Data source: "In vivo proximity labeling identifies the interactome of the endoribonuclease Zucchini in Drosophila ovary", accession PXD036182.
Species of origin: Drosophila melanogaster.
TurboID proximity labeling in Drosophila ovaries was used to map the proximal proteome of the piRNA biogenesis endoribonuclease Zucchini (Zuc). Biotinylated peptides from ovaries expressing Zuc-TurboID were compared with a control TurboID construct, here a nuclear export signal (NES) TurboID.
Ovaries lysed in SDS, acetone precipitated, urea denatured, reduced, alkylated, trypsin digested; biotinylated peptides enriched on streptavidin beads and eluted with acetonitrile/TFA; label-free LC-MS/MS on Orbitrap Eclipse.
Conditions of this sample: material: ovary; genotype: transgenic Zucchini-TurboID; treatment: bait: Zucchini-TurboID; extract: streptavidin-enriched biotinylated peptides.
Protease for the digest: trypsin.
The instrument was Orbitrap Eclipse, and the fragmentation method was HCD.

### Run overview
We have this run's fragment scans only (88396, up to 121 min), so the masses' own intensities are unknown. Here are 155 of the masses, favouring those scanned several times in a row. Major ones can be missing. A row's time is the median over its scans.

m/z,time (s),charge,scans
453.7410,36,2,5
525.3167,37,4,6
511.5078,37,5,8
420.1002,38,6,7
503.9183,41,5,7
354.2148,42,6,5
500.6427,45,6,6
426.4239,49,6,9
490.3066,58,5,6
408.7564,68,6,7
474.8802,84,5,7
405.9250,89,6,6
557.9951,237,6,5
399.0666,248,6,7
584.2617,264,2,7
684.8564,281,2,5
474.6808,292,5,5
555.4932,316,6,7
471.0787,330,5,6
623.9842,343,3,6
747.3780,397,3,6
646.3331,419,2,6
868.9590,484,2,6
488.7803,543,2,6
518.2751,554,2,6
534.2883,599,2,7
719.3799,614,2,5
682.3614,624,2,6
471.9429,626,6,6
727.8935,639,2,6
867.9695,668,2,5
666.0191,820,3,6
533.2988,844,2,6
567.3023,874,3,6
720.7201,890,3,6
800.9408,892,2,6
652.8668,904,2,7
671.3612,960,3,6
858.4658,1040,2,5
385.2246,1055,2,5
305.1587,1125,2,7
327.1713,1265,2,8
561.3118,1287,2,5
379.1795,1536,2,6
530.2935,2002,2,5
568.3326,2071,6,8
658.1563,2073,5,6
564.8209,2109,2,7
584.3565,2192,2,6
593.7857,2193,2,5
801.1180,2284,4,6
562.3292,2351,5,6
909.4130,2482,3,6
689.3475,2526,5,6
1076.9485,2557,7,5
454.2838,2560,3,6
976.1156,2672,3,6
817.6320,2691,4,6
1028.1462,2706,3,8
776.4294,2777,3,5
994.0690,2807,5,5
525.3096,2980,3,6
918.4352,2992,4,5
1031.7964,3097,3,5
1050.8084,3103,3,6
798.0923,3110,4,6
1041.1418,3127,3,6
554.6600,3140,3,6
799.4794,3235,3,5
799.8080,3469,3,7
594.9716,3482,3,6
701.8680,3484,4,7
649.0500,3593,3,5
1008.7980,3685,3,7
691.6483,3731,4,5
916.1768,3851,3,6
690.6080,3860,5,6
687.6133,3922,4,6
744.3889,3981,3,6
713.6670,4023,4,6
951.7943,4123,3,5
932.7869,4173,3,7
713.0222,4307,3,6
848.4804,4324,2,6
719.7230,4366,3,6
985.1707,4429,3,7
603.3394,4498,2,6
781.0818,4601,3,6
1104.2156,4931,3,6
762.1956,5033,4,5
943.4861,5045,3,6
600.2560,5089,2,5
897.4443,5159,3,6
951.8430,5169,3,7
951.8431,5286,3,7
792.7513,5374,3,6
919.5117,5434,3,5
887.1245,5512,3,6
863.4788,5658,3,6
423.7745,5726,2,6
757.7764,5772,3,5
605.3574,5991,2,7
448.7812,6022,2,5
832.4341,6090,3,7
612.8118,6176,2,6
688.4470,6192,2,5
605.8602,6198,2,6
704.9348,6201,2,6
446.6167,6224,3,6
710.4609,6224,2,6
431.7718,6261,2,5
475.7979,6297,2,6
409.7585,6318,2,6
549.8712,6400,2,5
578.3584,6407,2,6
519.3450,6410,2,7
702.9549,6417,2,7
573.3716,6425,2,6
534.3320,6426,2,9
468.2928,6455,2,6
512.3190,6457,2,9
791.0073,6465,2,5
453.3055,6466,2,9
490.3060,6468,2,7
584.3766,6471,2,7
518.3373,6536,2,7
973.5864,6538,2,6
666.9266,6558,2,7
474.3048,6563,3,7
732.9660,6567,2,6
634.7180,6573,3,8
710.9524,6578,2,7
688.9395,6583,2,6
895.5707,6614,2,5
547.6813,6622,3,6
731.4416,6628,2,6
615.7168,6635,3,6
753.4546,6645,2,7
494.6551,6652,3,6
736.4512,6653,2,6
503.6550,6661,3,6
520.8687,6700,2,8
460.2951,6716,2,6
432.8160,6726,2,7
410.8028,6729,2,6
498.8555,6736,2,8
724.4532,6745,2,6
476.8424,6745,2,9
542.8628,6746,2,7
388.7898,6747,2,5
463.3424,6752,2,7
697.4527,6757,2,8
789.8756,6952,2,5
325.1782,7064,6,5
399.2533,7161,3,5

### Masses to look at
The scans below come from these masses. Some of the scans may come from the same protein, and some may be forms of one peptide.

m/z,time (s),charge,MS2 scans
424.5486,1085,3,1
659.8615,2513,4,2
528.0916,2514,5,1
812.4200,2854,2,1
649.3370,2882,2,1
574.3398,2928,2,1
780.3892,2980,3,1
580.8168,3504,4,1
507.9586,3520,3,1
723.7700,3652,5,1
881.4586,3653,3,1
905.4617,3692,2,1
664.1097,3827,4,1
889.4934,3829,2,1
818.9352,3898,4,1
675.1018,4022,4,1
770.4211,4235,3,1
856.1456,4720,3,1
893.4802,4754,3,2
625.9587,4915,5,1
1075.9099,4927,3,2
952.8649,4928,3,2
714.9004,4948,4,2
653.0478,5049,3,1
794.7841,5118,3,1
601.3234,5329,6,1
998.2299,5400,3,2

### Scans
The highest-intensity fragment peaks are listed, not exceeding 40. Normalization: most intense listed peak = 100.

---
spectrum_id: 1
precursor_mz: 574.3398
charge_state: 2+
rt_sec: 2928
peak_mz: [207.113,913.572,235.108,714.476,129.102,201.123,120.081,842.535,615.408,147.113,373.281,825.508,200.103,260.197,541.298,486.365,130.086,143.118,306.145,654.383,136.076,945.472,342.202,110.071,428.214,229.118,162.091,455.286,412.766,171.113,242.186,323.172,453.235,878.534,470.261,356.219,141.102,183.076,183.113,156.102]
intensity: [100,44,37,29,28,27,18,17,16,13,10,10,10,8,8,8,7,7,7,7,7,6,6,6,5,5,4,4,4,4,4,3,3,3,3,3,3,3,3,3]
Ions assigned: 147.113 (y1 +K) | 260.197 (y2 +L) | 373.281 (y3 +L) | 486.365 (y4 +I) | 615.408 (y5 +E) | 714.476 (y6 +V) | 842.535 (y7 +Q) | 913.572 (y8 +A) | 235.108 (b2 +SF) | 306.145 (b3 +A) | 129.102 (y1-H2O) | 130.086 (y1-NH3) | 242.186 (y2-H2O) | 825.508 (y7-NH3) | 412.766 (y7-H2O 2+) | 207.113 (a2) | 200.103 (int(AQ)) | 201.123 (int(VE-CO)) | 229.118 (int(VE)) | 342.202 (int(VEI)) | 356.219 (int(EIL)) | 428.214 (int(AQVE)) | 455.286 (int(VEIL)) | 470.261 (int(QVEI)) | 120.081 (imm F)
Sequences that fit:
- SFAQVEILLK 0.99

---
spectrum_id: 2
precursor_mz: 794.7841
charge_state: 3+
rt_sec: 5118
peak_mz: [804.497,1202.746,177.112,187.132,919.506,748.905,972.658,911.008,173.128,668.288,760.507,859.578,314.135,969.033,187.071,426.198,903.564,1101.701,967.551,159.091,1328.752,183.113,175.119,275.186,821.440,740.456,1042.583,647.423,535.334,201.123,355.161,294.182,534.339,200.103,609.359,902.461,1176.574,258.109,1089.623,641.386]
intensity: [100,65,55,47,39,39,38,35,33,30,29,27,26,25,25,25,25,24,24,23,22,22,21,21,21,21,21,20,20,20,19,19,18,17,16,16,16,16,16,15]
Ions assigned: 294.182 (y2 +FK) | 804.497 (y8) | 903.564 (y9 +V) | 1089.623 (y11 +DA) | 1328.752 (y14 +PAA) | 821.440 (y17 2+ +PSE) | 641.386 (b6) | 740.456 (b7 +V) | 969.033 (y20-H2O 2+) | 258.109 (int(AAD)) | 314.135 (int(PSE)) | 355.161 (int(PAAD)) | 426.198 (int(PAADA))
Sequences that fit:
- IELATLVPSEPAADAVGAIAVVFK isolated at M+1 0.90

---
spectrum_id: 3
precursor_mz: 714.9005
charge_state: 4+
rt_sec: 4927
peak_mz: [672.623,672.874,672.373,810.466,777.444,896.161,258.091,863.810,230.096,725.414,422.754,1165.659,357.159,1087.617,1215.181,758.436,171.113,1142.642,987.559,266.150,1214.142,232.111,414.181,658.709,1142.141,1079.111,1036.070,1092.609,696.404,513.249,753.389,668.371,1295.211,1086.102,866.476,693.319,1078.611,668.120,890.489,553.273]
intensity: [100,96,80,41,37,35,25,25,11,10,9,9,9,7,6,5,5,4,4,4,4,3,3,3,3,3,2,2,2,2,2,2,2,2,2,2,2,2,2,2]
Ions assigned: 422.754 (y9 2+) | 987.559 (y19 2+) | 658.709 (y19 3+) | 696.404 (y20 3+ +I) | 1087.617 (y21 2+ +S) | 725.414 (y21 3+) | 758.436 (y22 3+ +V) | 1165.659 (y23 2+ +G) | 777.444 (y23 3+) | 810.466 (y24 3+ +V) | 1295.211 (y25 2+ +C[+57.0215]) | 863.810 (y25 3+) | 896.161 (y26 3+ +P) | 672.373 (y26 4+) | 171.113 (b2 +AV) | 1078.611 (y21-H2O 2+) | 1079.111 (y21-NH3 2+) | 357.159 (int(VPC[+57.0215])) | 414.181 (int(PC[+57.0215]VG)) | 513.249 (int(PC[+57.0215]VGV)) | 672.623 (y26 4+ 13C) | 672.874 (y26 4+ 13C2)
Sequences that fit:
- AVPC[+57.0215]VGVSIGVERIFSVLEARAAASGLK 0.90

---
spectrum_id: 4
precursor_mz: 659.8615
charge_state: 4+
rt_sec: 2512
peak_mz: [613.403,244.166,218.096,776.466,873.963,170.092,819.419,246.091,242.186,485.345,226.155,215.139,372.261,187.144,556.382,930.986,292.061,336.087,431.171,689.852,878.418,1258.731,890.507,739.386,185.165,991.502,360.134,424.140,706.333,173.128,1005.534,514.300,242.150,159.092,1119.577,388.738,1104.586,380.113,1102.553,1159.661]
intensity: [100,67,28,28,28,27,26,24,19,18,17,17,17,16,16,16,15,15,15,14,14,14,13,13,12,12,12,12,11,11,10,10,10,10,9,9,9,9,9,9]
Ions assigned: 244.166 (y2 +PK) | 372.261 (y3 +K) | 485.345 (y4 +L) | 556.382 (y5 +A) | 613.403 (y6 +G) | 776.466 (y7 +Y) | 388.738 (y7 2+) | 890.507 (y8 +N) | 1005.534 (y9 +D) | 1119.577 (y10 +N) | 689.852 (y13 2+ +SAT) | 739.386 (y14 2+ +V) | 246.091 (b2 +NM) | 360.134 (b3 +N) | 431.171 (b4 +A) | 706.333 (b6 +KF) | 819.419 (b7 +L) | 1159.661 (b10 +KLV) | 1258.731 (b11 +V) | 873.963 (b16 2+) | 930.986 (b17 2+ +N) | 226.155 (y2-H2O) | 1102.553 (y10-NH3) | 218.096 (a2) | 242.150 (int(GAL)) | 242.186 (int(LK))
Sequences that fit:
- NMNAKFLKLVVSATNDNYGALKPK 0.99

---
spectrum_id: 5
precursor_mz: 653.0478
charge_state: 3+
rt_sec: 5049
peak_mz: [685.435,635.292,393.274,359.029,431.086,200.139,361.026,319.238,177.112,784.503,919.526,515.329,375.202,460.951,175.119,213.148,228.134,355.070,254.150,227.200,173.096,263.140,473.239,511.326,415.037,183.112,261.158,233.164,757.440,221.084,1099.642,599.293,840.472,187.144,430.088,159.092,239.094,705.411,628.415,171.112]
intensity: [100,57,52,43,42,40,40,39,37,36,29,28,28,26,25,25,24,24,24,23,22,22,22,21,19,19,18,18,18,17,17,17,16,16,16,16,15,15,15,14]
Ions assigned: nothing assigned
Sequences that fit: no confident match

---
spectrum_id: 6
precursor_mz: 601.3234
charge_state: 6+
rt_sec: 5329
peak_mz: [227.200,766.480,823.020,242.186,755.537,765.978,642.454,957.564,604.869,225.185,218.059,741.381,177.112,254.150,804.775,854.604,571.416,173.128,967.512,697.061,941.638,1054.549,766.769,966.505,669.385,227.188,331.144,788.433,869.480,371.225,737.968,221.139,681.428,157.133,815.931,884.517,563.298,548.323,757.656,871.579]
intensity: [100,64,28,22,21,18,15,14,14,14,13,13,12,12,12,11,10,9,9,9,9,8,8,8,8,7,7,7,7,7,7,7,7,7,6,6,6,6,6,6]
Ions assigned: 741.381 (y6) | 869.480 (y7 +K) | 548.323 (y9 2+ +LL) | 604.869 (y10 2+ +I) | 669.385 (y11 2+ +E) | 804.775 (y21 3+) | 966.505 (y25 3+) | 254.150 (b3-H2O)
Sequences that fit:
- ASLAAYKPEC[+57.0215]VDAVTRSFAQVEILLKHMIGQR isolated at M+1 0.60

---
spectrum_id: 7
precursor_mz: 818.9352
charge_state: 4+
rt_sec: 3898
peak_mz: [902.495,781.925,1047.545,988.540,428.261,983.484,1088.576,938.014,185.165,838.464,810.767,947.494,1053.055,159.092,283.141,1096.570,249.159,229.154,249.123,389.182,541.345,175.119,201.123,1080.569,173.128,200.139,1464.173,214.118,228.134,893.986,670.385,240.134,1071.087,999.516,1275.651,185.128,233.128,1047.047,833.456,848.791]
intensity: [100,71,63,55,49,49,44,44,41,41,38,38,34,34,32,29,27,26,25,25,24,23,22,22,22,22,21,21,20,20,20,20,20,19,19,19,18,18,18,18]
Ions assigned: 175.119 (y1 +R) | 428.261 (y4 +PGV) | 541.345 (y5 +I) | 670.385 (y6 +E) | 833.456 (y7 +Y) | 947.494 (y8 +N) | 781.925 (y13 2+) | 838.464 (y14 2+ +I) | 902.495 (y15 2+ +Q) | 938.014 (y16 2+ +A) | 988.540 (y17 2+ +T) | 1053.055 (y18 2+ +E) | 1088.576 (y19 2+ +A) | 983.484 (b8) | 1096.570 (b9 +L) | 893.986 (y15-NH3 2+) | 1047.545 (b18-H2O 2+) | 249.159 (a2) | 185.128 (int(LA)) | 214.118 (int(NV))
Sequences that fit:
- LYEKNATYLAETAQIFVRNVNYEIPGVR isolated at M+1 0.99

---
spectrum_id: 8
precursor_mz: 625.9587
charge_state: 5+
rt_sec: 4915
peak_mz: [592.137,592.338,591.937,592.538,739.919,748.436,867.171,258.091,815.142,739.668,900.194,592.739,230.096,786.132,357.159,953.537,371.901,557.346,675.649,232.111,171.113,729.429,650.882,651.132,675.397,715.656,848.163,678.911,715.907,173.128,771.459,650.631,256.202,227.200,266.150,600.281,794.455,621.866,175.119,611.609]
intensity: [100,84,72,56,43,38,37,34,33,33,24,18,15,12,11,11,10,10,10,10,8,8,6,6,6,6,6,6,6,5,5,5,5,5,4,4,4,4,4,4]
Compared with scan 3, this peptide measures about 269.18 Da heavier. Shared peaks include that scan's b2. Moved by the same mass, divided by the ion's charge: that scan's y9 2+ to 557.346 (y11 2+ here), y19 3+ to 748.436 (y21 3+ here), y20 3+ to 786.132 (y22 3+ here), y21 3+ to 815.142 (y23 3+ here), y22 3+ to 848.163 (y24 3+ here).
Ions assigned: 175.119 (y1 +R) | 557.346 (y11 2+) | 371.901 (y11 3+) | 621.866 (y12 2+ +E) | 771.459 (y15 2+ +SVL) | 729.429 (y20 3+) | 748.436 (y21 3+ +G) | 786.132 (y22 3+ +I) | 815.142 (y23 3+ +S) | 848.163 (y24 3+ +V) | 867.171 (y25 3+ +G) | 900.194 (y26 3+ +V) | 953.537 (y27 3+ +C[+57.0215]) | 591.937 (y28 5+ +P) | 171.113 (b2 +AV) | 357.159 (int(VPC[+57.0215])) | 600.281 (int(PC[+57.0215]VGVS)) | 592.137 (y28 5+ 13C) | 592.338 (y28 5+ 13C2) | 592.538 (y28 5+ 13C3)
Sequences that fit:
- AVPC[+57.0215]VGVSIGVERIFSVLEARAAASGLKLR 0.90

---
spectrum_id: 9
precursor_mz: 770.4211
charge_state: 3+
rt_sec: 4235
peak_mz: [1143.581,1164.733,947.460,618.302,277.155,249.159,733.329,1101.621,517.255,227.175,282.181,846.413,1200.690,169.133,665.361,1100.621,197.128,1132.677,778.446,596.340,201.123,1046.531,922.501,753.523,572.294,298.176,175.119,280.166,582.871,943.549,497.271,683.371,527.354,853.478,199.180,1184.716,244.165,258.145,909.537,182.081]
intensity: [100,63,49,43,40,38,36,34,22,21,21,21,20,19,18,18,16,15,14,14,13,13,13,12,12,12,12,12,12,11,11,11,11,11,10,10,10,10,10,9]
Ions assigned: 175.119 (y1 +R) | 517.255 (y4 +PMN) | 618.302 (y5 +T) | 733.329 (y6 +D) | 846.413 (y7 +L) | 947.460 (y8 +T) | 1046.531 (y9 +V) | 1143.581 (y10 +P) | 572.294 (y10 2+) | 258.145 (b3 +SGL) | 683.371 (b8) | 853.478 (b10 +AV) | 665.361 (b8-H2O) | 922.501 (b11-H2O) | 169.133 (int(PV-CO)) | 197.128 (int(PV)) | 199.180 (int(IL-CO)) | 201.123 (int(SL)) | 227.175 (int(IL)) | 280.166 (int(PVT-H2O)) | 282.181 (int(LPA)) | 298.176 (int(PVT)) | 497.271 (int(PAGSLA))
Sequences that fit:
- SGLPAGSLAVSILPVTLDTPMNR 0.99

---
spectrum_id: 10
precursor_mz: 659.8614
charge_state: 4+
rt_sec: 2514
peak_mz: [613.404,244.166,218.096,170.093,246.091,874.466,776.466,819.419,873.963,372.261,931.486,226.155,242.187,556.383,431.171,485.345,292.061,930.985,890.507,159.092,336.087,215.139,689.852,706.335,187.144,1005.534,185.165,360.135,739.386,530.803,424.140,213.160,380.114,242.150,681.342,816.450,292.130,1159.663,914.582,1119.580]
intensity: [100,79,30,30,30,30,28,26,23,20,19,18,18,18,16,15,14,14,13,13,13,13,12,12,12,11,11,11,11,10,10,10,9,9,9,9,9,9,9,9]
The same precursor as scan 4 and at about the same time. The peaks in common include scan 4's y5, y6, y7, y8, y9, y10, y13 2+ and y14 2+.
Ions assigned: 244.166 (y2 +PK) | 372.261 (y3 +K) | 485.345 (y4 +L) | 556.383 (y5 +A) | 613.404 (y6 +G) | 776.466 (y7 +Y) | 890.507 (y8 +N) | 1005.534 (y9 +D) | 1119.580 (y10 +N) | 689.852 (y13 2+ +SAT) | 739.386 (y14 2+ +V) | 246.091 (b2 +NM) | 360.135 (b3 +N) | 431.171 (b4 +A) | 706.335 (b6 +KF) | 819.419 (b7 +L) | 530.803 (b9 2+ +KL) | 1159.663 (b10 +V) | 816.450 (b15 2+) | 873.963 (b16 2+ +D) | 930.985 (b17 2+ +N) | 226.155 (y2-H2O) | 681.342 (y13-NH3 2+) | 218.096 (a2) | 185.165 (int(LV-CO)) | 213.160 (int(LV)) | 242.150 (int(GAL)) | 242.187 (int(LK)) | 292.130 (int(YGA)) | 874.466 (b16 2+ 13C) | 931.486 (b17 2+ 13C)
Sequences that fit:
- NMNAKFLKLVVSATNDNYGALKPK 0.99

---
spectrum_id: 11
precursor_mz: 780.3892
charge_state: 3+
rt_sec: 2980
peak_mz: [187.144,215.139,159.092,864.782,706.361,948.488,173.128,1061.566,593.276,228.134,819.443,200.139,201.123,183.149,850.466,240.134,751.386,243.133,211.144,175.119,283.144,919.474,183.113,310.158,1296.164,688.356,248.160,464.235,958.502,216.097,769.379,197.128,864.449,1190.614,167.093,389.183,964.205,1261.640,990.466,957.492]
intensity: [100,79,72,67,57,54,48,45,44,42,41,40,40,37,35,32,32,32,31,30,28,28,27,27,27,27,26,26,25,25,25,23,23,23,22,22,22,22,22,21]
Ions assigned: 248.160 (y2 +TK) | 464.235 (y4 +TD) | 593.276 (y5 +E) | 706.361 (y6 +L) | 819.443 (y7 +L) | 948.488 (y8 +E) | 1061.566 (y9 +I) | 1190.614 (y10 +E) | 1261.640 (y11 +A) | 990.466 (b9) | 688.356 (y6-H2O) | 389.183 (int(MKE))
Sequences that fit:
- MAGMKETQLSAEIELLETDTK isolated at M+1 0.99

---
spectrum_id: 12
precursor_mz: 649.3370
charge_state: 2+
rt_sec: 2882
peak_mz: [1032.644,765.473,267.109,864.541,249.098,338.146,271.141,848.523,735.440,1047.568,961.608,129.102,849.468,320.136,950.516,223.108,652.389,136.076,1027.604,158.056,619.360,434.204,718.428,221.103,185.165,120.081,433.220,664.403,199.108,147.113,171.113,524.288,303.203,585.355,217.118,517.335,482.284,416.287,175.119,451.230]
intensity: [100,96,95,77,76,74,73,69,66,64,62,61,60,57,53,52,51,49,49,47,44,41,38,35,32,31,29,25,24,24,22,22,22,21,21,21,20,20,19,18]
Ions assigned: 175.119 (y1 +R) | 619.360 (y5) | 718.428 (y6 +V) | 849.468 (y7 +M) | 950.516 (y8 +T) | 1047.568 (y9 +P) | 524.288 (y9 2+) | 223.108 (a2) | 136.076 (imm Y)
Sequences that fit:
- SYPTMVMISLR 0.99
Apparently also in the isolation window: EHALLAFTLGVK/2 at m/z 649.88, with 147.113 (y1) | 267.109 (b2) | 303.203 (y3) | 338.146 (b3) | 416.287 (y4) | 451.230 (b4) | 517.335 (y5) | 664.403 (y6) | 735.440 (y7) | 848.523 (y8) | 961.608 (y9) | 1032.644 (y10)

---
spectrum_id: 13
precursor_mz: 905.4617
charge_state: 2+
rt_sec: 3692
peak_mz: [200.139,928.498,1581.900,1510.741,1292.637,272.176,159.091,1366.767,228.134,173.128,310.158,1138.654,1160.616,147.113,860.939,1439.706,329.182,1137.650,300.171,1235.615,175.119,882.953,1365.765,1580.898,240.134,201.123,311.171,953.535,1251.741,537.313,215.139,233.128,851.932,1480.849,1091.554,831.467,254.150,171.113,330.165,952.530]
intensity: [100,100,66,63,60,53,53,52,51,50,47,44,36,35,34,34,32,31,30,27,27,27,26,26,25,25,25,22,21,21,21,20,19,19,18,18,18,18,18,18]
Ions assigned: 175.119 (y1 +R) | 928.498 (y9) | 1091.554 (y10 +Y) | 1235.615 (y12 +GS) | 1292.637 (y13 +G) | 1439.706 (y14 +F) | 1510.741 (y15 +A) | 300.171 (b2 +WI) | 272.176 (a2) | 329.182 (int(GSLA)) | 159.091 (imm W)
Sequences that fit:
- WIAFGGSYPGSLAAWAR 0.90

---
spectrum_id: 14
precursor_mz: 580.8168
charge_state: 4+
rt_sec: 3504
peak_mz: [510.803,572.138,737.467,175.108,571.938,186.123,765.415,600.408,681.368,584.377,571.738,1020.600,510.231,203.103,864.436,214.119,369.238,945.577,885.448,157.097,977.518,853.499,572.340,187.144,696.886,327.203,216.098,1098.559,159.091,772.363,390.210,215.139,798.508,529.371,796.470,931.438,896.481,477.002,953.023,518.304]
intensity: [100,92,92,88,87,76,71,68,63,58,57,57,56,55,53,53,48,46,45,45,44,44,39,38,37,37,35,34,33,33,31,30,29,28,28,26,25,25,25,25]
Ions assigned: 529.371 (y5) | 600.408 (y6 +A) | 737.467 (y7 +H) | 369.238 (y7 2+) | 1020.600 (y9 +PW) | 510.803 (y9 2+) | 696.886 (y13 2+) | 765.415 (y14 2+ +H) | 896.481 (y16 2+ +YV) | 953.023 (y17 2+ +L) | 203.103 (b2 +TT) | 175.108 (a2) | 327.203 (int(NVL)) | 159.091 (imm W)
Sequences that fit:
- TTNVLYVHGSIDPWHALGLVK 0.90

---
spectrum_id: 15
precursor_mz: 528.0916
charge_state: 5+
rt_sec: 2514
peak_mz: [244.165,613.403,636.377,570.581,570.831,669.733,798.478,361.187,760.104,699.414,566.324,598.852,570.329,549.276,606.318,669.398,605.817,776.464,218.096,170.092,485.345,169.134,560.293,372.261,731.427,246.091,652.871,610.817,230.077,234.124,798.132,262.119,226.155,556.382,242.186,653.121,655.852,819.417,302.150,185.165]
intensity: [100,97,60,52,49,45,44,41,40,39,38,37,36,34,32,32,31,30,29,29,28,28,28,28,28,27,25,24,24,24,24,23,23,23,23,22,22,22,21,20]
Same neutral mass as scan 4, at another charge and at about the same time. Shared peaks include that scan's b2, b7, y2, y3, y4, y5, y6 and y7.
Ions assigned: 244.165 (y2 +PK) | 372.261 (y3 +K) | 485.345 (y4 +L) | 556.382 (y5 +A) | 613.403 (y6 +G) | 776.464 (y7 +Y) | 560.293 (y10 2+ +NDN) | 610.817 (y11 2+ +T) | 246.091 (b2 +NM) | 819.417 (b7) | 226.155 (y2-H2O) | 218.096 (a2)
Sequences that fit:
- NMNAKFLKLVVSATNDNYGALKPK 0.90

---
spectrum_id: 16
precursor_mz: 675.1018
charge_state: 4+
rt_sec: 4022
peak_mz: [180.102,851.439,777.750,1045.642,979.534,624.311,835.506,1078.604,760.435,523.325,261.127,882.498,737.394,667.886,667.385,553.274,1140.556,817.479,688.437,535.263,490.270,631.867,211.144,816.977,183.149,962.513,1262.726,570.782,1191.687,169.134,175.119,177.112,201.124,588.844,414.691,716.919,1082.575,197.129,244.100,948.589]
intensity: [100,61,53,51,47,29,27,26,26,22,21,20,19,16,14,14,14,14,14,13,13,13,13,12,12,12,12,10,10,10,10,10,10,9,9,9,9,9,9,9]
Ions assigned: nothing assigned
Sequences that fit: no reliable match

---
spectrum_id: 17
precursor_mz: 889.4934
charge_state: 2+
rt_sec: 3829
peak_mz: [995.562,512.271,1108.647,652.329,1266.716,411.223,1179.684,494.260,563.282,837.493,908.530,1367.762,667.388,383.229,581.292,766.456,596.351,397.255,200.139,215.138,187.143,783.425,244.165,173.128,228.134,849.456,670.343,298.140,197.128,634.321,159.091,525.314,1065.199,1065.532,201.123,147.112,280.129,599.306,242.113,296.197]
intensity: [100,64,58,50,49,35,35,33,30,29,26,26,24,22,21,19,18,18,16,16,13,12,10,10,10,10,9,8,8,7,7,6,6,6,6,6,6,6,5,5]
Ions assigned: 147.112 (y1 +K) | 397.255 (y3 +HL) | 525.314 (y4 +Q) | 596.351 (y5 +A) | 667.388 (y6 +A) | 766.456 (y7 +V) | 837.493 (y8 +A) | 908.530 (y9 +A) | 995.562 (y10 +S) | 1108.647 (y11 +I) | 1179.684 (y12 +A) | 1266.716 (y13 +S) | 1367.762 (y14 +T) | 298.140 (b3 +[-17.0265]-QSV) | 411.223 (b4 +L) | 512.271 (b5 +T) | 599.306 (b6 +S) | 670.343 (b7 +A) | 783.425 (b8 +I) | 280.129 (b3-H2O) | 494.260 (b5-H2O) | 581.292 (b6-H2O) | 652.329 (b7-H2O) | 383.229 (a4) | 173.128 (int(IS-CO)) | 187.143 (int(LT-CO)) | 197.128 (int(LT-H2O)) | 201.123 (int(IS)) | 215.138 (int(LT))
Sequences that fit:
- [-17.0265]-QSVLTSAISAAVAAQHLK 0.99

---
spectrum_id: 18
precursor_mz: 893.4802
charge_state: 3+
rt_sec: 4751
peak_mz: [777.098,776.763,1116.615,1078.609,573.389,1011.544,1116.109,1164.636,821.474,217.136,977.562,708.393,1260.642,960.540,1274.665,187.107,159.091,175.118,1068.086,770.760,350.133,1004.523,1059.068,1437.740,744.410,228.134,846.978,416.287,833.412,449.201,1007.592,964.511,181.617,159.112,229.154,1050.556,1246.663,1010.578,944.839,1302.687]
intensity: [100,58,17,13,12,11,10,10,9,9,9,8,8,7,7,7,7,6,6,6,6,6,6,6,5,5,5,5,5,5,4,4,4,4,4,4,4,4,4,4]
Ions assigned: 416.287 (y4) | 708.393 (y6 +YE) | 821.474 (y7 +I) | 977.562 (y9 +GV) | 1078.609 (y10 +T) | 1059.068 (y19 2+) | 1246.663 (y22 2+ +FDL) | 187.107 (b2 +VS) | 449.201 (b4 +FD) | 1274.665 (b12) | 1437.740 (b13 +Y) | 960.540 (y9-NH3) | 1050.556 (y19-NH3 2+) | 159.112 (a2) | 350.133 (int(SFD))
Sequences that fit:
- VSFDLSLARGLDYYTGVIYEGVLK 0.90

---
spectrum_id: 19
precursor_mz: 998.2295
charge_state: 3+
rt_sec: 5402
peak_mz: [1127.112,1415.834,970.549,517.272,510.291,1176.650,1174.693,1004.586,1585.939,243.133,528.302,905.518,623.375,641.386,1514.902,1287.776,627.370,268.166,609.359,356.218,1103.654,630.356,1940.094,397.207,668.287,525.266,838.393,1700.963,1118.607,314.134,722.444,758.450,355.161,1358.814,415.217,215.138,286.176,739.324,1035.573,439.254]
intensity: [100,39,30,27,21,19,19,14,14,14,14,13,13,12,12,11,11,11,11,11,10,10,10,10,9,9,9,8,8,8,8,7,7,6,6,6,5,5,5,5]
Ions assigned: 517.272 (y5) | 630.356 (y6 +L) | 758.450 (y7 +K) | 905.518 (y8 +F) | 1004.586 (y9 +V) | 1103.654 (y10 +V) | 1174.693 (y11 +A) | 1287.776 (y12 +I) | 1358.814 (y13 +A) | 1415.834 (y14 +G) | 1514.902 (y15 +V) | 1585.939 (y16 +A) | 1700.963 (y17 +D) | 1940.094 (y20 +PAA) | 970.549 (y20 2+) | 1127.112 (y23 2+ +PSE) | 1176.650 (y24 2+ +V) | 243.133 (b2 +IE) | 356.218 (b3 +L) | 528.302 (b5 +AT) | 641.386 (b6 +L) | 1118.607 (y23-NH3 2+) | 510.291 (b5-H2O) | 623.375 (b6-H2O) | 722.444 (b7-H2O) | 1035.573 (b10-H2O) | 215.138 (a2) | 268.166 (int(LAT-H2O)) | 286.176 (int(LAT)) | 314.134 (int(PSE)) | 355.161 (int(PAAD)) | 415.217 (int(ELAT)) | 525.266 (int(PAADAV))
Sequences that fit:
- IELATLVPSEPAADAVGAIAVVFKLPSGTR 0.99

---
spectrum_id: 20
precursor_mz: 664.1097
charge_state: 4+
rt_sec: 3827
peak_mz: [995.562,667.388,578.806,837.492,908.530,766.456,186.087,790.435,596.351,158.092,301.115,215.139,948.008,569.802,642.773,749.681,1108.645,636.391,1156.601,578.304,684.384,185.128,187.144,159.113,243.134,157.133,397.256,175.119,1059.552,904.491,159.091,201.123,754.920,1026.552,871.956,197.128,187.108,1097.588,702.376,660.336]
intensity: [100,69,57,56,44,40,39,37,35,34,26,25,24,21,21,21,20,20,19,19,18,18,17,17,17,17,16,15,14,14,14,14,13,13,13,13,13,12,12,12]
Against scan 17, the neutral mass is about 875.44 Da heavier. The peaks in common include scan 17's y3, y5, y6, y7, y8, y9, y10 and y11.
Ions assigned: 397.256 (y3 +HLK) | 596.351 (y5 +AQ) | 667.388 (y6 +A) | 766.456 (y7 +V) | 837.492 (y8 +A) | 908.530 (y9 +A) | 995.562 (y10 +S) | 1108.645 (y11 +I) | 684.384 (y14 2+ +TSA) | 186.087 (b2 +NA) | 301.115 (b3 +D) | 158.092 (a2) | 157.133 (int(AI-CO)) | 159.113 (int(SV-CO)) | 185.128 (int(AI)) | 187.108 (int(SV)) | 187.144 (int(LT-CO)) | 197.128 (int(LT-H2O)) | 201.123 (int(IS)) | 215.139 (int(LT)) | 159.091 (imm W)
Sequences that fit:
- NADLMWKQSVLTSAISAAVAAQHLK 0.90

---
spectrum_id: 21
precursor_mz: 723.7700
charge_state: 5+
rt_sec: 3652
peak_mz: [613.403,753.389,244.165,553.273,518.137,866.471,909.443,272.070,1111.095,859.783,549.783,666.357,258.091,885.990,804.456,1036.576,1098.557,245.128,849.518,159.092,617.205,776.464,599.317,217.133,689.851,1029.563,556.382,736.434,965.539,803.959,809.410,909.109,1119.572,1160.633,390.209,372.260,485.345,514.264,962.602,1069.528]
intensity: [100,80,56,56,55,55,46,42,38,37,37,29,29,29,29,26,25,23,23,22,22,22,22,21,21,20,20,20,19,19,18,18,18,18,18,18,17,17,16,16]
Against scan 15, the neutral mass is about 978.39 Da heavier. Shared peaks include that scan's y2, y3, y4, y5, y6 and y7.
Ions assigned: 244.165 (y2 +PK) | 372.260 (y3 +K) | 485.345 (y4 +L) | 556.382 (y5 +A) | 613.403 (y6 +G) | 776.464 (y7 +Y) | 1119.572 (y10 +NDN) | 689.851 (y13 2+ +SAT) | 272.070 (b2 +[-17.0265]-QC[+57.0215]) | 518.137 (b4 +MD) | 617.205 (b5 +V) | 1069.528 (b18 2+) | 909.109 (b24 3+) | 909.443 (b24 3+ 13C)
Sequences that fit:
- [-17.0265]-QC[+57.0215]MDVFSKNMNAKFLKLVVSATNDNYGALKPK 0.90

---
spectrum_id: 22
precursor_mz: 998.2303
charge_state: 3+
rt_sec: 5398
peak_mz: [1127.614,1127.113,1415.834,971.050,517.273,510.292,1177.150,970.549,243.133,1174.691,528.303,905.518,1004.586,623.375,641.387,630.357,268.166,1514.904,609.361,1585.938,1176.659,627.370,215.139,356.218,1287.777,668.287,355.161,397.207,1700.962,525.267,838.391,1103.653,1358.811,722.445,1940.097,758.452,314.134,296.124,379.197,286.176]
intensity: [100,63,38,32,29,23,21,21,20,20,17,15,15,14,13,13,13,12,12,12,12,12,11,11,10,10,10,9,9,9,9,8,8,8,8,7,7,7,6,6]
Same precursor as scan 19 and at about the same time. The peaks in common include that scan's y13, y14, y15, y16, y17, y20, y20 2+ and y23 2+.
Ions assigned: 517.273 (y5) | 630.357 (y6 +L) | 758.452 (y7 +K) | 905.518 (y8 +F) | 1004.586 (y9 +V) | 1103.653 (y10 +V) | 1174.691 (y11 +A) | 1287.777 (y12 +I) | 1358.811 (y13 +A) | 1415.834 (y14 +G) | 1514.904 (y15 +V) | 1585.938 (y16 +A) | 1700.962 (y17 +D) | 1940.097 (y20 +PAA) | 970.549 (y20 2+) | 1127.113 (y23 2+ +PSE) | 243.133 (b2 +IE) | 356.218 (b3 +L) | 528.303 (b5 +AT) | 641.387 (b6 +L) | 510.292 (b5-H2O) | 623.375 (b6-H2O) | 722.445 (b7-H2O) | 215.139 (a2) | 268.166 (int(LAT-H2O)) | 286.176 (int(LAT)) | 296.124 (int(PSE-H2O)) | 314.134 (int(PSE)) | 355.161 (int(PAAD)) | 525.267 (int(PAADAV)) | 971.050 (y20 2+ 13C) | 1127.614 (y23 2+ 13C)
Sequences that fit:
- IELATLVPSEPAADAVGAIAVVFKLPSGTR 0.99

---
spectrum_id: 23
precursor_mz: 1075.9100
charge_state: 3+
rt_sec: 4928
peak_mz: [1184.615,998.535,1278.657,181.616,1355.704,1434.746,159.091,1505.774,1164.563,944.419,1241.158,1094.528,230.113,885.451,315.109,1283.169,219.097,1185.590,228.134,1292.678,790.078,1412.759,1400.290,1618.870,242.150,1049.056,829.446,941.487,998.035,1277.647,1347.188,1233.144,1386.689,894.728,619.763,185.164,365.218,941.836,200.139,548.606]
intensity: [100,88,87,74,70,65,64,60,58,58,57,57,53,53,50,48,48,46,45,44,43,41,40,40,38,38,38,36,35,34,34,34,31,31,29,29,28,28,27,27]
Ions assigned: 219.097 (y2 +AE) | 944.419 (b7) | 941.487 (b16 2+) | 998.035 (b17 2+ +I) | 1184.615 (b21 2+) | 1241.158 (b22 2+ +I) | 1355.704 (b24 2+ +TQ) | 1283.169 (b23-NH3 2+) | 1347.188 (b24-NH3 2+) | 159.091 (imm W)
Sequences that fit:
- WTQDQERPKTGSLLQLITTNGITQLIAAE 0.90

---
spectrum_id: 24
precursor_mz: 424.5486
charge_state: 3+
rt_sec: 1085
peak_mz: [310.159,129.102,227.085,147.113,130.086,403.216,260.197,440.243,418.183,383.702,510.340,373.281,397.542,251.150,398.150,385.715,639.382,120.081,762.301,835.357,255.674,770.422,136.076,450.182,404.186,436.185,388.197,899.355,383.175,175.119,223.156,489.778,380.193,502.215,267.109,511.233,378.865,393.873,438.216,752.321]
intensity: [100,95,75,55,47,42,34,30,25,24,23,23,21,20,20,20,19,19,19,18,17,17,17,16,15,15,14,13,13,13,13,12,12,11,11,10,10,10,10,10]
Ions assigned: nothing assigned
Sequences that fit: no peptide assigned

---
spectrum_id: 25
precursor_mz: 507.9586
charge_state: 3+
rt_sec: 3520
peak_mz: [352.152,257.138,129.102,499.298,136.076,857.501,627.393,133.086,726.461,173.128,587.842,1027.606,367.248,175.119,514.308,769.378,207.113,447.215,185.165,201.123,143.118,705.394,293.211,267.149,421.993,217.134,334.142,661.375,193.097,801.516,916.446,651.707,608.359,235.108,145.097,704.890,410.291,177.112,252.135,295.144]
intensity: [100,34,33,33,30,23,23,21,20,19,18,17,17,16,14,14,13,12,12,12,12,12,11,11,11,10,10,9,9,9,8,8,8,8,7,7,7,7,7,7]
Ions assigned: 175.119 (y1 +R) | 499.298 (y4 +PVQ) | 627.393 (y5 +K) | 726.461 (y6 +V) | 857.501 (y7 +M) | 1027.606 (y9 +GL) | 514.308 (y9 2+) | 587.842 (y10 2+ +F) | 661.375 (y11 2+ +F) | 704.890 (y12 2+ +S) | 201.123 (b2 +LS) | 173.128 (a2) | 705.394 (y12 2+ 13C)
Sequences that fit:
- LSFFGLMVKPVQR 0.99

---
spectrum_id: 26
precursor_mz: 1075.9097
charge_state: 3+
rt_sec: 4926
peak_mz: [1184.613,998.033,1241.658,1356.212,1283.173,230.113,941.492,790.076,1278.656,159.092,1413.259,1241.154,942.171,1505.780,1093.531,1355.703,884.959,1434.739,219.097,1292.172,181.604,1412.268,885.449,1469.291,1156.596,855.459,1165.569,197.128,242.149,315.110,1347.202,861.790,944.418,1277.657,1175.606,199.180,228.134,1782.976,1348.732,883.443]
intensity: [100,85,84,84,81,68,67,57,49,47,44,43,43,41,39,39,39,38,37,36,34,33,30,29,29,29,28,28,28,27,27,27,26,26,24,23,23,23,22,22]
The same precursor as scan 23 and at about the same time. Shared peaks include scan 23's b7, b16 2+, b17 2+, b21 2+, b22 2+, b24 2+ and y2.
Ions assigned: 219.097 (y2 +AE) | 944.418 (b7) | 884.959 (b15 2+) | 941.492 (b16 2+ +L) | 998.033 (b17 2+ +I) | 1184.613 (b21 2+) | 1241.154 (b22 2+ +I) | 1355.703 (b24 2+ +TQ) | 1175.606 (b21-H2O 2+) | 1283.173 (b23-NH3 2+) | 1347.202 (b24-NH3 2+) | 159.092 (imm W) | 1241.658 (b22 2+ 13C) | 1356.212 (b24 2+ 13C)
Sequences that fit:
- WTQDQERPKTGSLLQLITTNGITQLIAAE 0.90

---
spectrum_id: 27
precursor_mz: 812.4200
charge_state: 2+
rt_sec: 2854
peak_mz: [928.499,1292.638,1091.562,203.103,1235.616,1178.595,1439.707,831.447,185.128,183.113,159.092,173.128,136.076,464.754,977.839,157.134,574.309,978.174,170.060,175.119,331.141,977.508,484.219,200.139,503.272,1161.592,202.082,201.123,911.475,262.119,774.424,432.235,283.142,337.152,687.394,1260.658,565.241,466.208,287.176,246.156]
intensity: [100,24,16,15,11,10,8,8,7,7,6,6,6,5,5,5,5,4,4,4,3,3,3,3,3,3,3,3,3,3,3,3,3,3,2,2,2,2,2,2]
Relative to scan 13, the neutral mass is about 186.08 Da lighter. The peaks in common include that scan's y1, y9, y10, y12, y13 and y14.
Ions assigned: 175.119 (y1 +R) | 246.156 (y2 +A) | 432.235 (y3 +W) | 503.272 (y4 +A) | 574.309 (y5 +A) | 687.394 (y6 +L) | 774.424 (y7 +S) | 831.447 (y8 +G) | 928.499 (y9 +P) | 464.754 (y9 2+) | 1091.562 (y10 +Y) | 1178.595 (y11 +S) | 1235.616 (y12 +G) | 1292.638 (y13 +G) | 1439.707 (y14 +F) | 185.128 (b2 +IA) | 911.475 (y9-NH3) | 157.134 (a2) | 173.128 (int(SL-CO)) | 183.113 (int(SL-H2O)) | 201.123 (int(SL)) | 202.082 (int(GGS)) | 262.119 (int(FGG)) | 136.076 (imm Y) | 159.092 (imm W)
Sequences that fit:
- IAFGGSYPGSLAAWAR 0.99

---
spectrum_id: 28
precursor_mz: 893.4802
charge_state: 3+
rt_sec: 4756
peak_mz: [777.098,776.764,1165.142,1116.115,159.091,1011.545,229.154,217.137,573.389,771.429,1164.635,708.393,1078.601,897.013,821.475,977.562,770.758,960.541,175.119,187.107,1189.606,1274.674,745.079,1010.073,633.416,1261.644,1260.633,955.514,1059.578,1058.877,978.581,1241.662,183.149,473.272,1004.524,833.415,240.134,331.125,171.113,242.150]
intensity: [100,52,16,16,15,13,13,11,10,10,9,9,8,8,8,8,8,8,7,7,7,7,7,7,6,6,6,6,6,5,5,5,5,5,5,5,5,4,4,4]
Same precursor as scan 18 and at about the same time. Shared peaks include scan 18's b2, b12, y6, y7, y9 and y10.
Ions assigned: 708.393 (y6) | 821.475 (y7 +I) | 977.562 (y9 +GV) | 1078.601 (y10 +T) | 1241.662 (y11 +Y) | 187.107 (b2 +VS) | 1274.674 (b12) | 960.541 (y9-NH3)
Sequences that fit:
- VSFDLSLARGLDYYTGVIYEGVLK 0.90

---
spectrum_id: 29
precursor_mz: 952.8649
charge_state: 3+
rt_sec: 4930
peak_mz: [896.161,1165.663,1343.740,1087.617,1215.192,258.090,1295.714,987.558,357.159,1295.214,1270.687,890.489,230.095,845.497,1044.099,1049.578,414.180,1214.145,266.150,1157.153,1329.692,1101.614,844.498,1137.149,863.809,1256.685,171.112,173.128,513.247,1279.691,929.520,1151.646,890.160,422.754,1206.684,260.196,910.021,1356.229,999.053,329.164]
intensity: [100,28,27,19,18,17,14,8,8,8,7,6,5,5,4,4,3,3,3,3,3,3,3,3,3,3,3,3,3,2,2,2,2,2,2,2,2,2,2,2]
Same neutral mass as scan 3, in a different charge state and at about the same time. Recurring here: scan 3's b2, y9 2+, y19 2+, y21 2+, y23 2+, y25 2+, y25 3+ and y26 3+.
Ions assigned: 260.196 (y2 +LK) | 844.498 (y9) | 422.754 (y9 2+) | 987.558 (y19 2+) | 1044.099 (y20 2+ +I) | 1087.617 (y21 2+ +S) | 1137.149 (y22 2+ +V) | 1165.663 (y23 2+ +G) | 1215.192 (y24 2+ +V) | 1295.214 (y25 2+ +C[+57.0215]) | 863.809 (y25 3+) | 1343.740 (y26 2+ +P) | 896.161 (y26 3+) | 171.112 (b2 +AV) | 1270.687 (b25 2+) | 1157.153 (y23-NH3 2+) | 1206.684 (y24-NH3 2+) | 230.095 (int(PC[+57.0215]-CO)) | 258.090 (int(PC[+57.0215])) | 357.159 (int(VPC[+57.0215])) | 414.180 (int(PC[+57.0215]VG)) | 513.247 (int(PC[+57.0215]VGV)) | 1295.714 (y25 2+ 13C)
Sequences that fit:
- AVPC[+57.0215]VGVSIGVERIFSVLEARAAASGLK 0.90

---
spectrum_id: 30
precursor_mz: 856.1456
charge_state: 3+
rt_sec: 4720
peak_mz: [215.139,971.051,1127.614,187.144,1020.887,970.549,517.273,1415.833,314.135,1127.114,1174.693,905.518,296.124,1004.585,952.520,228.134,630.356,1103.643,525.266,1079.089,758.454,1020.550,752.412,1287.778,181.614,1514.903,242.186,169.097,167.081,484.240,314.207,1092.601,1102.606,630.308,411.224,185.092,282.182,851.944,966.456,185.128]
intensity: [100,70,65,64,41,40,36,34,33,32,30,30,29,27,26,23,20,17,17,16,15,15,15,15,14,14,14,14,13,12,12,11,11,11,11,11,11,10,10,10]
Compared with scan 19, the neutral mass is about 426.25 Da lighter. Recurring here: scan 19's y8, y9, y11, y12, y14, y15, y20 2+ and y23 2+. Shifted by that mass: that scan's b6 to 215.139 (b2 here).
Ions assigned: 517.273 (y5) | 630.356 (y6 +L) | 758.454 (y7 +K) | 905.518 (y8 +F) | 1004.585 (y9 +V) | 1174.693 (y11 +AV) | 1287.778 (y12 +I) | 1415.833 (y14 +GA) | 1514.903 (y15 +V) | 970.549 (y20 2+) | 1127.114 (y23 2+ +PSE) | 215.139 (b2 +TL) | 314.207 (b3 +V) | 187.144 (a2) | 167.081 (int(PS-H2O)) | 169.097 (int(PA)) | 185.092 (int(PS)) | 185.128 (int(AI)) | 228.134 (int(AVG)) | 242.186 (int(KL)) | 296.124 (int(PSE-H2O)) | 314.135 (int(PSE)) | 525.266 (int(PAADAV)) | 971.051 (y20 2+ 13C) | 1127.614 (y23 2+ 13C)
Sequences that fit:
- TLVPSEPAADAVGAIAVVFKLPSGTR 0.99

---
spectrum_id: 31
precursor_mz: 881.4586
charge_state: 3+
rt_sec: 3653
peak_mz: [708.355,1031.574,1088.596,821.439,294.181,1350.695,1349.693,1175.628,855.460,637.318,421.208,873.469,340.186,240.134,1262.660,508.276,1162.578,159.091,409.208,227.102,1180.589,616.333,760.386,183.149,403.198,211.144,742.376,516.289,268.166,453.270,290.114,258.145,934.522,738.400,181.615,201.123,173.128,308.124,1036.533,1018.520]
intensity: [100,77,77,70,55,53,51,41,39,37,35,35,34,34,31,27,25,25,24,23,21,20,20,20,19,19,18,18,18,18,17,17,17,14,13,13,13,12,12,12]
Ions assigned: 294.181 (y2 +FK) | 409.208 (y3 +D) | 508.276 (y4 +V) | 637.318 (y5 +E) | 708.355 (y6 +A) | 821.439 (y7 +L) | 934.522 (y8 +L) | 1031.574 (y9 +P) | 516.289 (y9 2+) | 1088.596 (y10 +G) | 1175.628 (y11 +S) | 1262.660 (y12 +S) | 1349.693 (y13 +S) | 258.145 (b2 +EK) | 421.208 (b3 +Y) | 760.386 (b6 +PEL) | 873.469 (b7 +I) | 1036.533 (b8 +Y) | 1180.589 (b10 +GS) | 240.134 (b2-H2O) | 403.198 (b3-H2O) | 742.376 (b6-H2O) | 855.460 (b7-H2O) | 1018.520 (b8-H2O) | 1162.578 (b10-H2O) | 173.128 (int(SI-CO)) | 183.149 (int(PL-CO)) | 201.123 (int(SI)) | 211.144 (int(PL)) | 227.102 (int(PE)) | 268.166 (int(GPL)) | 290.114 (int(YGS-H2O)) | 308.124 (int(YGS)) | 340.186 (int(PEL)) | 453.270 (int(PELI)) | 616.333 (int(PELIY)) | 1350.695 (y13 13C)
Sequences that fit:
- EKYPELIYGSISSSGPLLAEVDFK 0.99

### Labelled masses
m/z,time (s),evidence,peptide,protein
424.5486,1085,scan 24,unlabelled,-
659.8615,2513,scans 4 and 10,NMNAKFLKLVVSATNDNYGALKPK,Serine protease K12H4.7 (Q9VS02)
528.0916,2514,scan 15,NMNAKFLKLVVSATNDNYGALKPK,Serine protease K12H4.7 (Q9VS02)
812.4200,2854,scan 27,IAFGGSYPGSLAAWAR,Serine protease K12H4.7 (Q9VS02)
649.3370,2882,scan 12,SYPTMVMISLR,Faf2
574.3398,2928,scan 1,SFAQVEILLK,Serine protease K12H4.7 (Q9VS02)
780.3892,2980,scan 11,MAGMKETQLSAEIELLETDTK isolated at M+1,AP-2mu
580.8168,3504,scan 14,TTNVLYVHGSIDPWHALGLVK,Serine protease K12H4.7 (Q9VS02)
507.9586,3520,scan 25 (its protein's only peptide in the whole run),LSFFGLMVKPVQR,"Uncharacterized protein, isoform C (M9PHU0) (rests on one peptide)"
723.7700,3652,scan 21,[-17.0265]-QC[+57.0215]MDVFSKNMNAKFLKLVVSATNDNYGALKPK,Serine protease K12H4.7 (Q9VS02)
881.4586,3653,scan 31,EKYPELIYGSISSSGPLLAEVDFK,Serine protease K12H4.7 (Q9VS02)
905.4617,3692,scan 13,WIAFGGSYPGSLAAWAR,Serine protease K12H4.7 (Q9VS02)
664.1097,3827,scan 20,NADLMWKQSVLTSAISAAVAAQHLK,Dhpr
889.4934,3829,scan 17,[-17.0265]-QSVLTSAISAAVAAQHLK,Dhpr
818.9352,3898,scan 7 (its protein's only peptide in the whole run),LYEKNATYLAETAQIFVRNVNYEIPGVR isolated at M+1,CG30291 (rests on one peptide)
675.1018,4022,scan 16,unlabelled,-
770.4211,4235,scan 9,SGLPAGSLAVSILPVTLDTPMNR,Dhpr
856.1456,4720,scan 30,TLVPSEPAADAVGAIAVVFKLPSGTR,Faf2
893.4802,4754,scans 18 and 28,VSFDLSLARGLDYYTGVIYEGVLK,HisRS
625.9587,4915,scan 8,AVPC[+57.0215]VGVSIGVERIFSVLEARAAASGLKLR,HisRS
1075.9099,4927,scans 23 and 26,WTQDQERPKTGSLLQLITTNGITQLIAAE,Dhpr
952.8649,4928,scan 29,AVPC[+57.0215]VGVSIGVERIFSVLEARAAASGLK,HisRS
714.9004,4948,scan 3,AVPC[+57.0215]VGVSIGVERIFSVLEARAAASGLK,HisRS
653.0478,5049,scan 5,unlabelled,-
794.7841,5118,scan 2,IELATLVPSEPAADAVGAIAVVFK isolated at M+1,Faf2
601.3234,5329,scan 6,ASLAAYKPEC[+57.0215]VDAVTRSFAQVEILLKHMIGQR isolated at M+1 (uncertain),"Serine protease K12H4.7 (Q9VS02), if the peptide is right"
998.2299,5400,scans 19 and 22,IELATLVPSEPAADAVGAIAVVFKLPSGTR,Faf2

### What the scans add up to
- Scans 1, 4, 10, 13, 14, 15, 21, 27 and 31: 7 peptides of Serine protease K12H4.7 (Dmel\CG9953, Q9VS02). These scans cover residues 177-217, 241-250 and 402-454 of its 508 residues. Scan 6 may belong here too.
- Scans 2, 12, 19, 22 and 30: 4 peptides of Fas-associated factor (Faf2, O77047). These scans cover residues 240-250 and 355-384 of its 464 residues.
- Scans 3, 8, 18, 28 and 29: 3 peptides of histidine--tRNA ligase (HisRS, Q8IQX8). These scans cover residues 363-386 and 434-463 of its 564 residues.
- Scans 9, 17, 20, 23 and 26: 4 peptides of Dihydropteridine reductase (Dhpr, Q9VSU6). These scans cover residues 95-119, 161-183 and 207-235 of its 235 residues.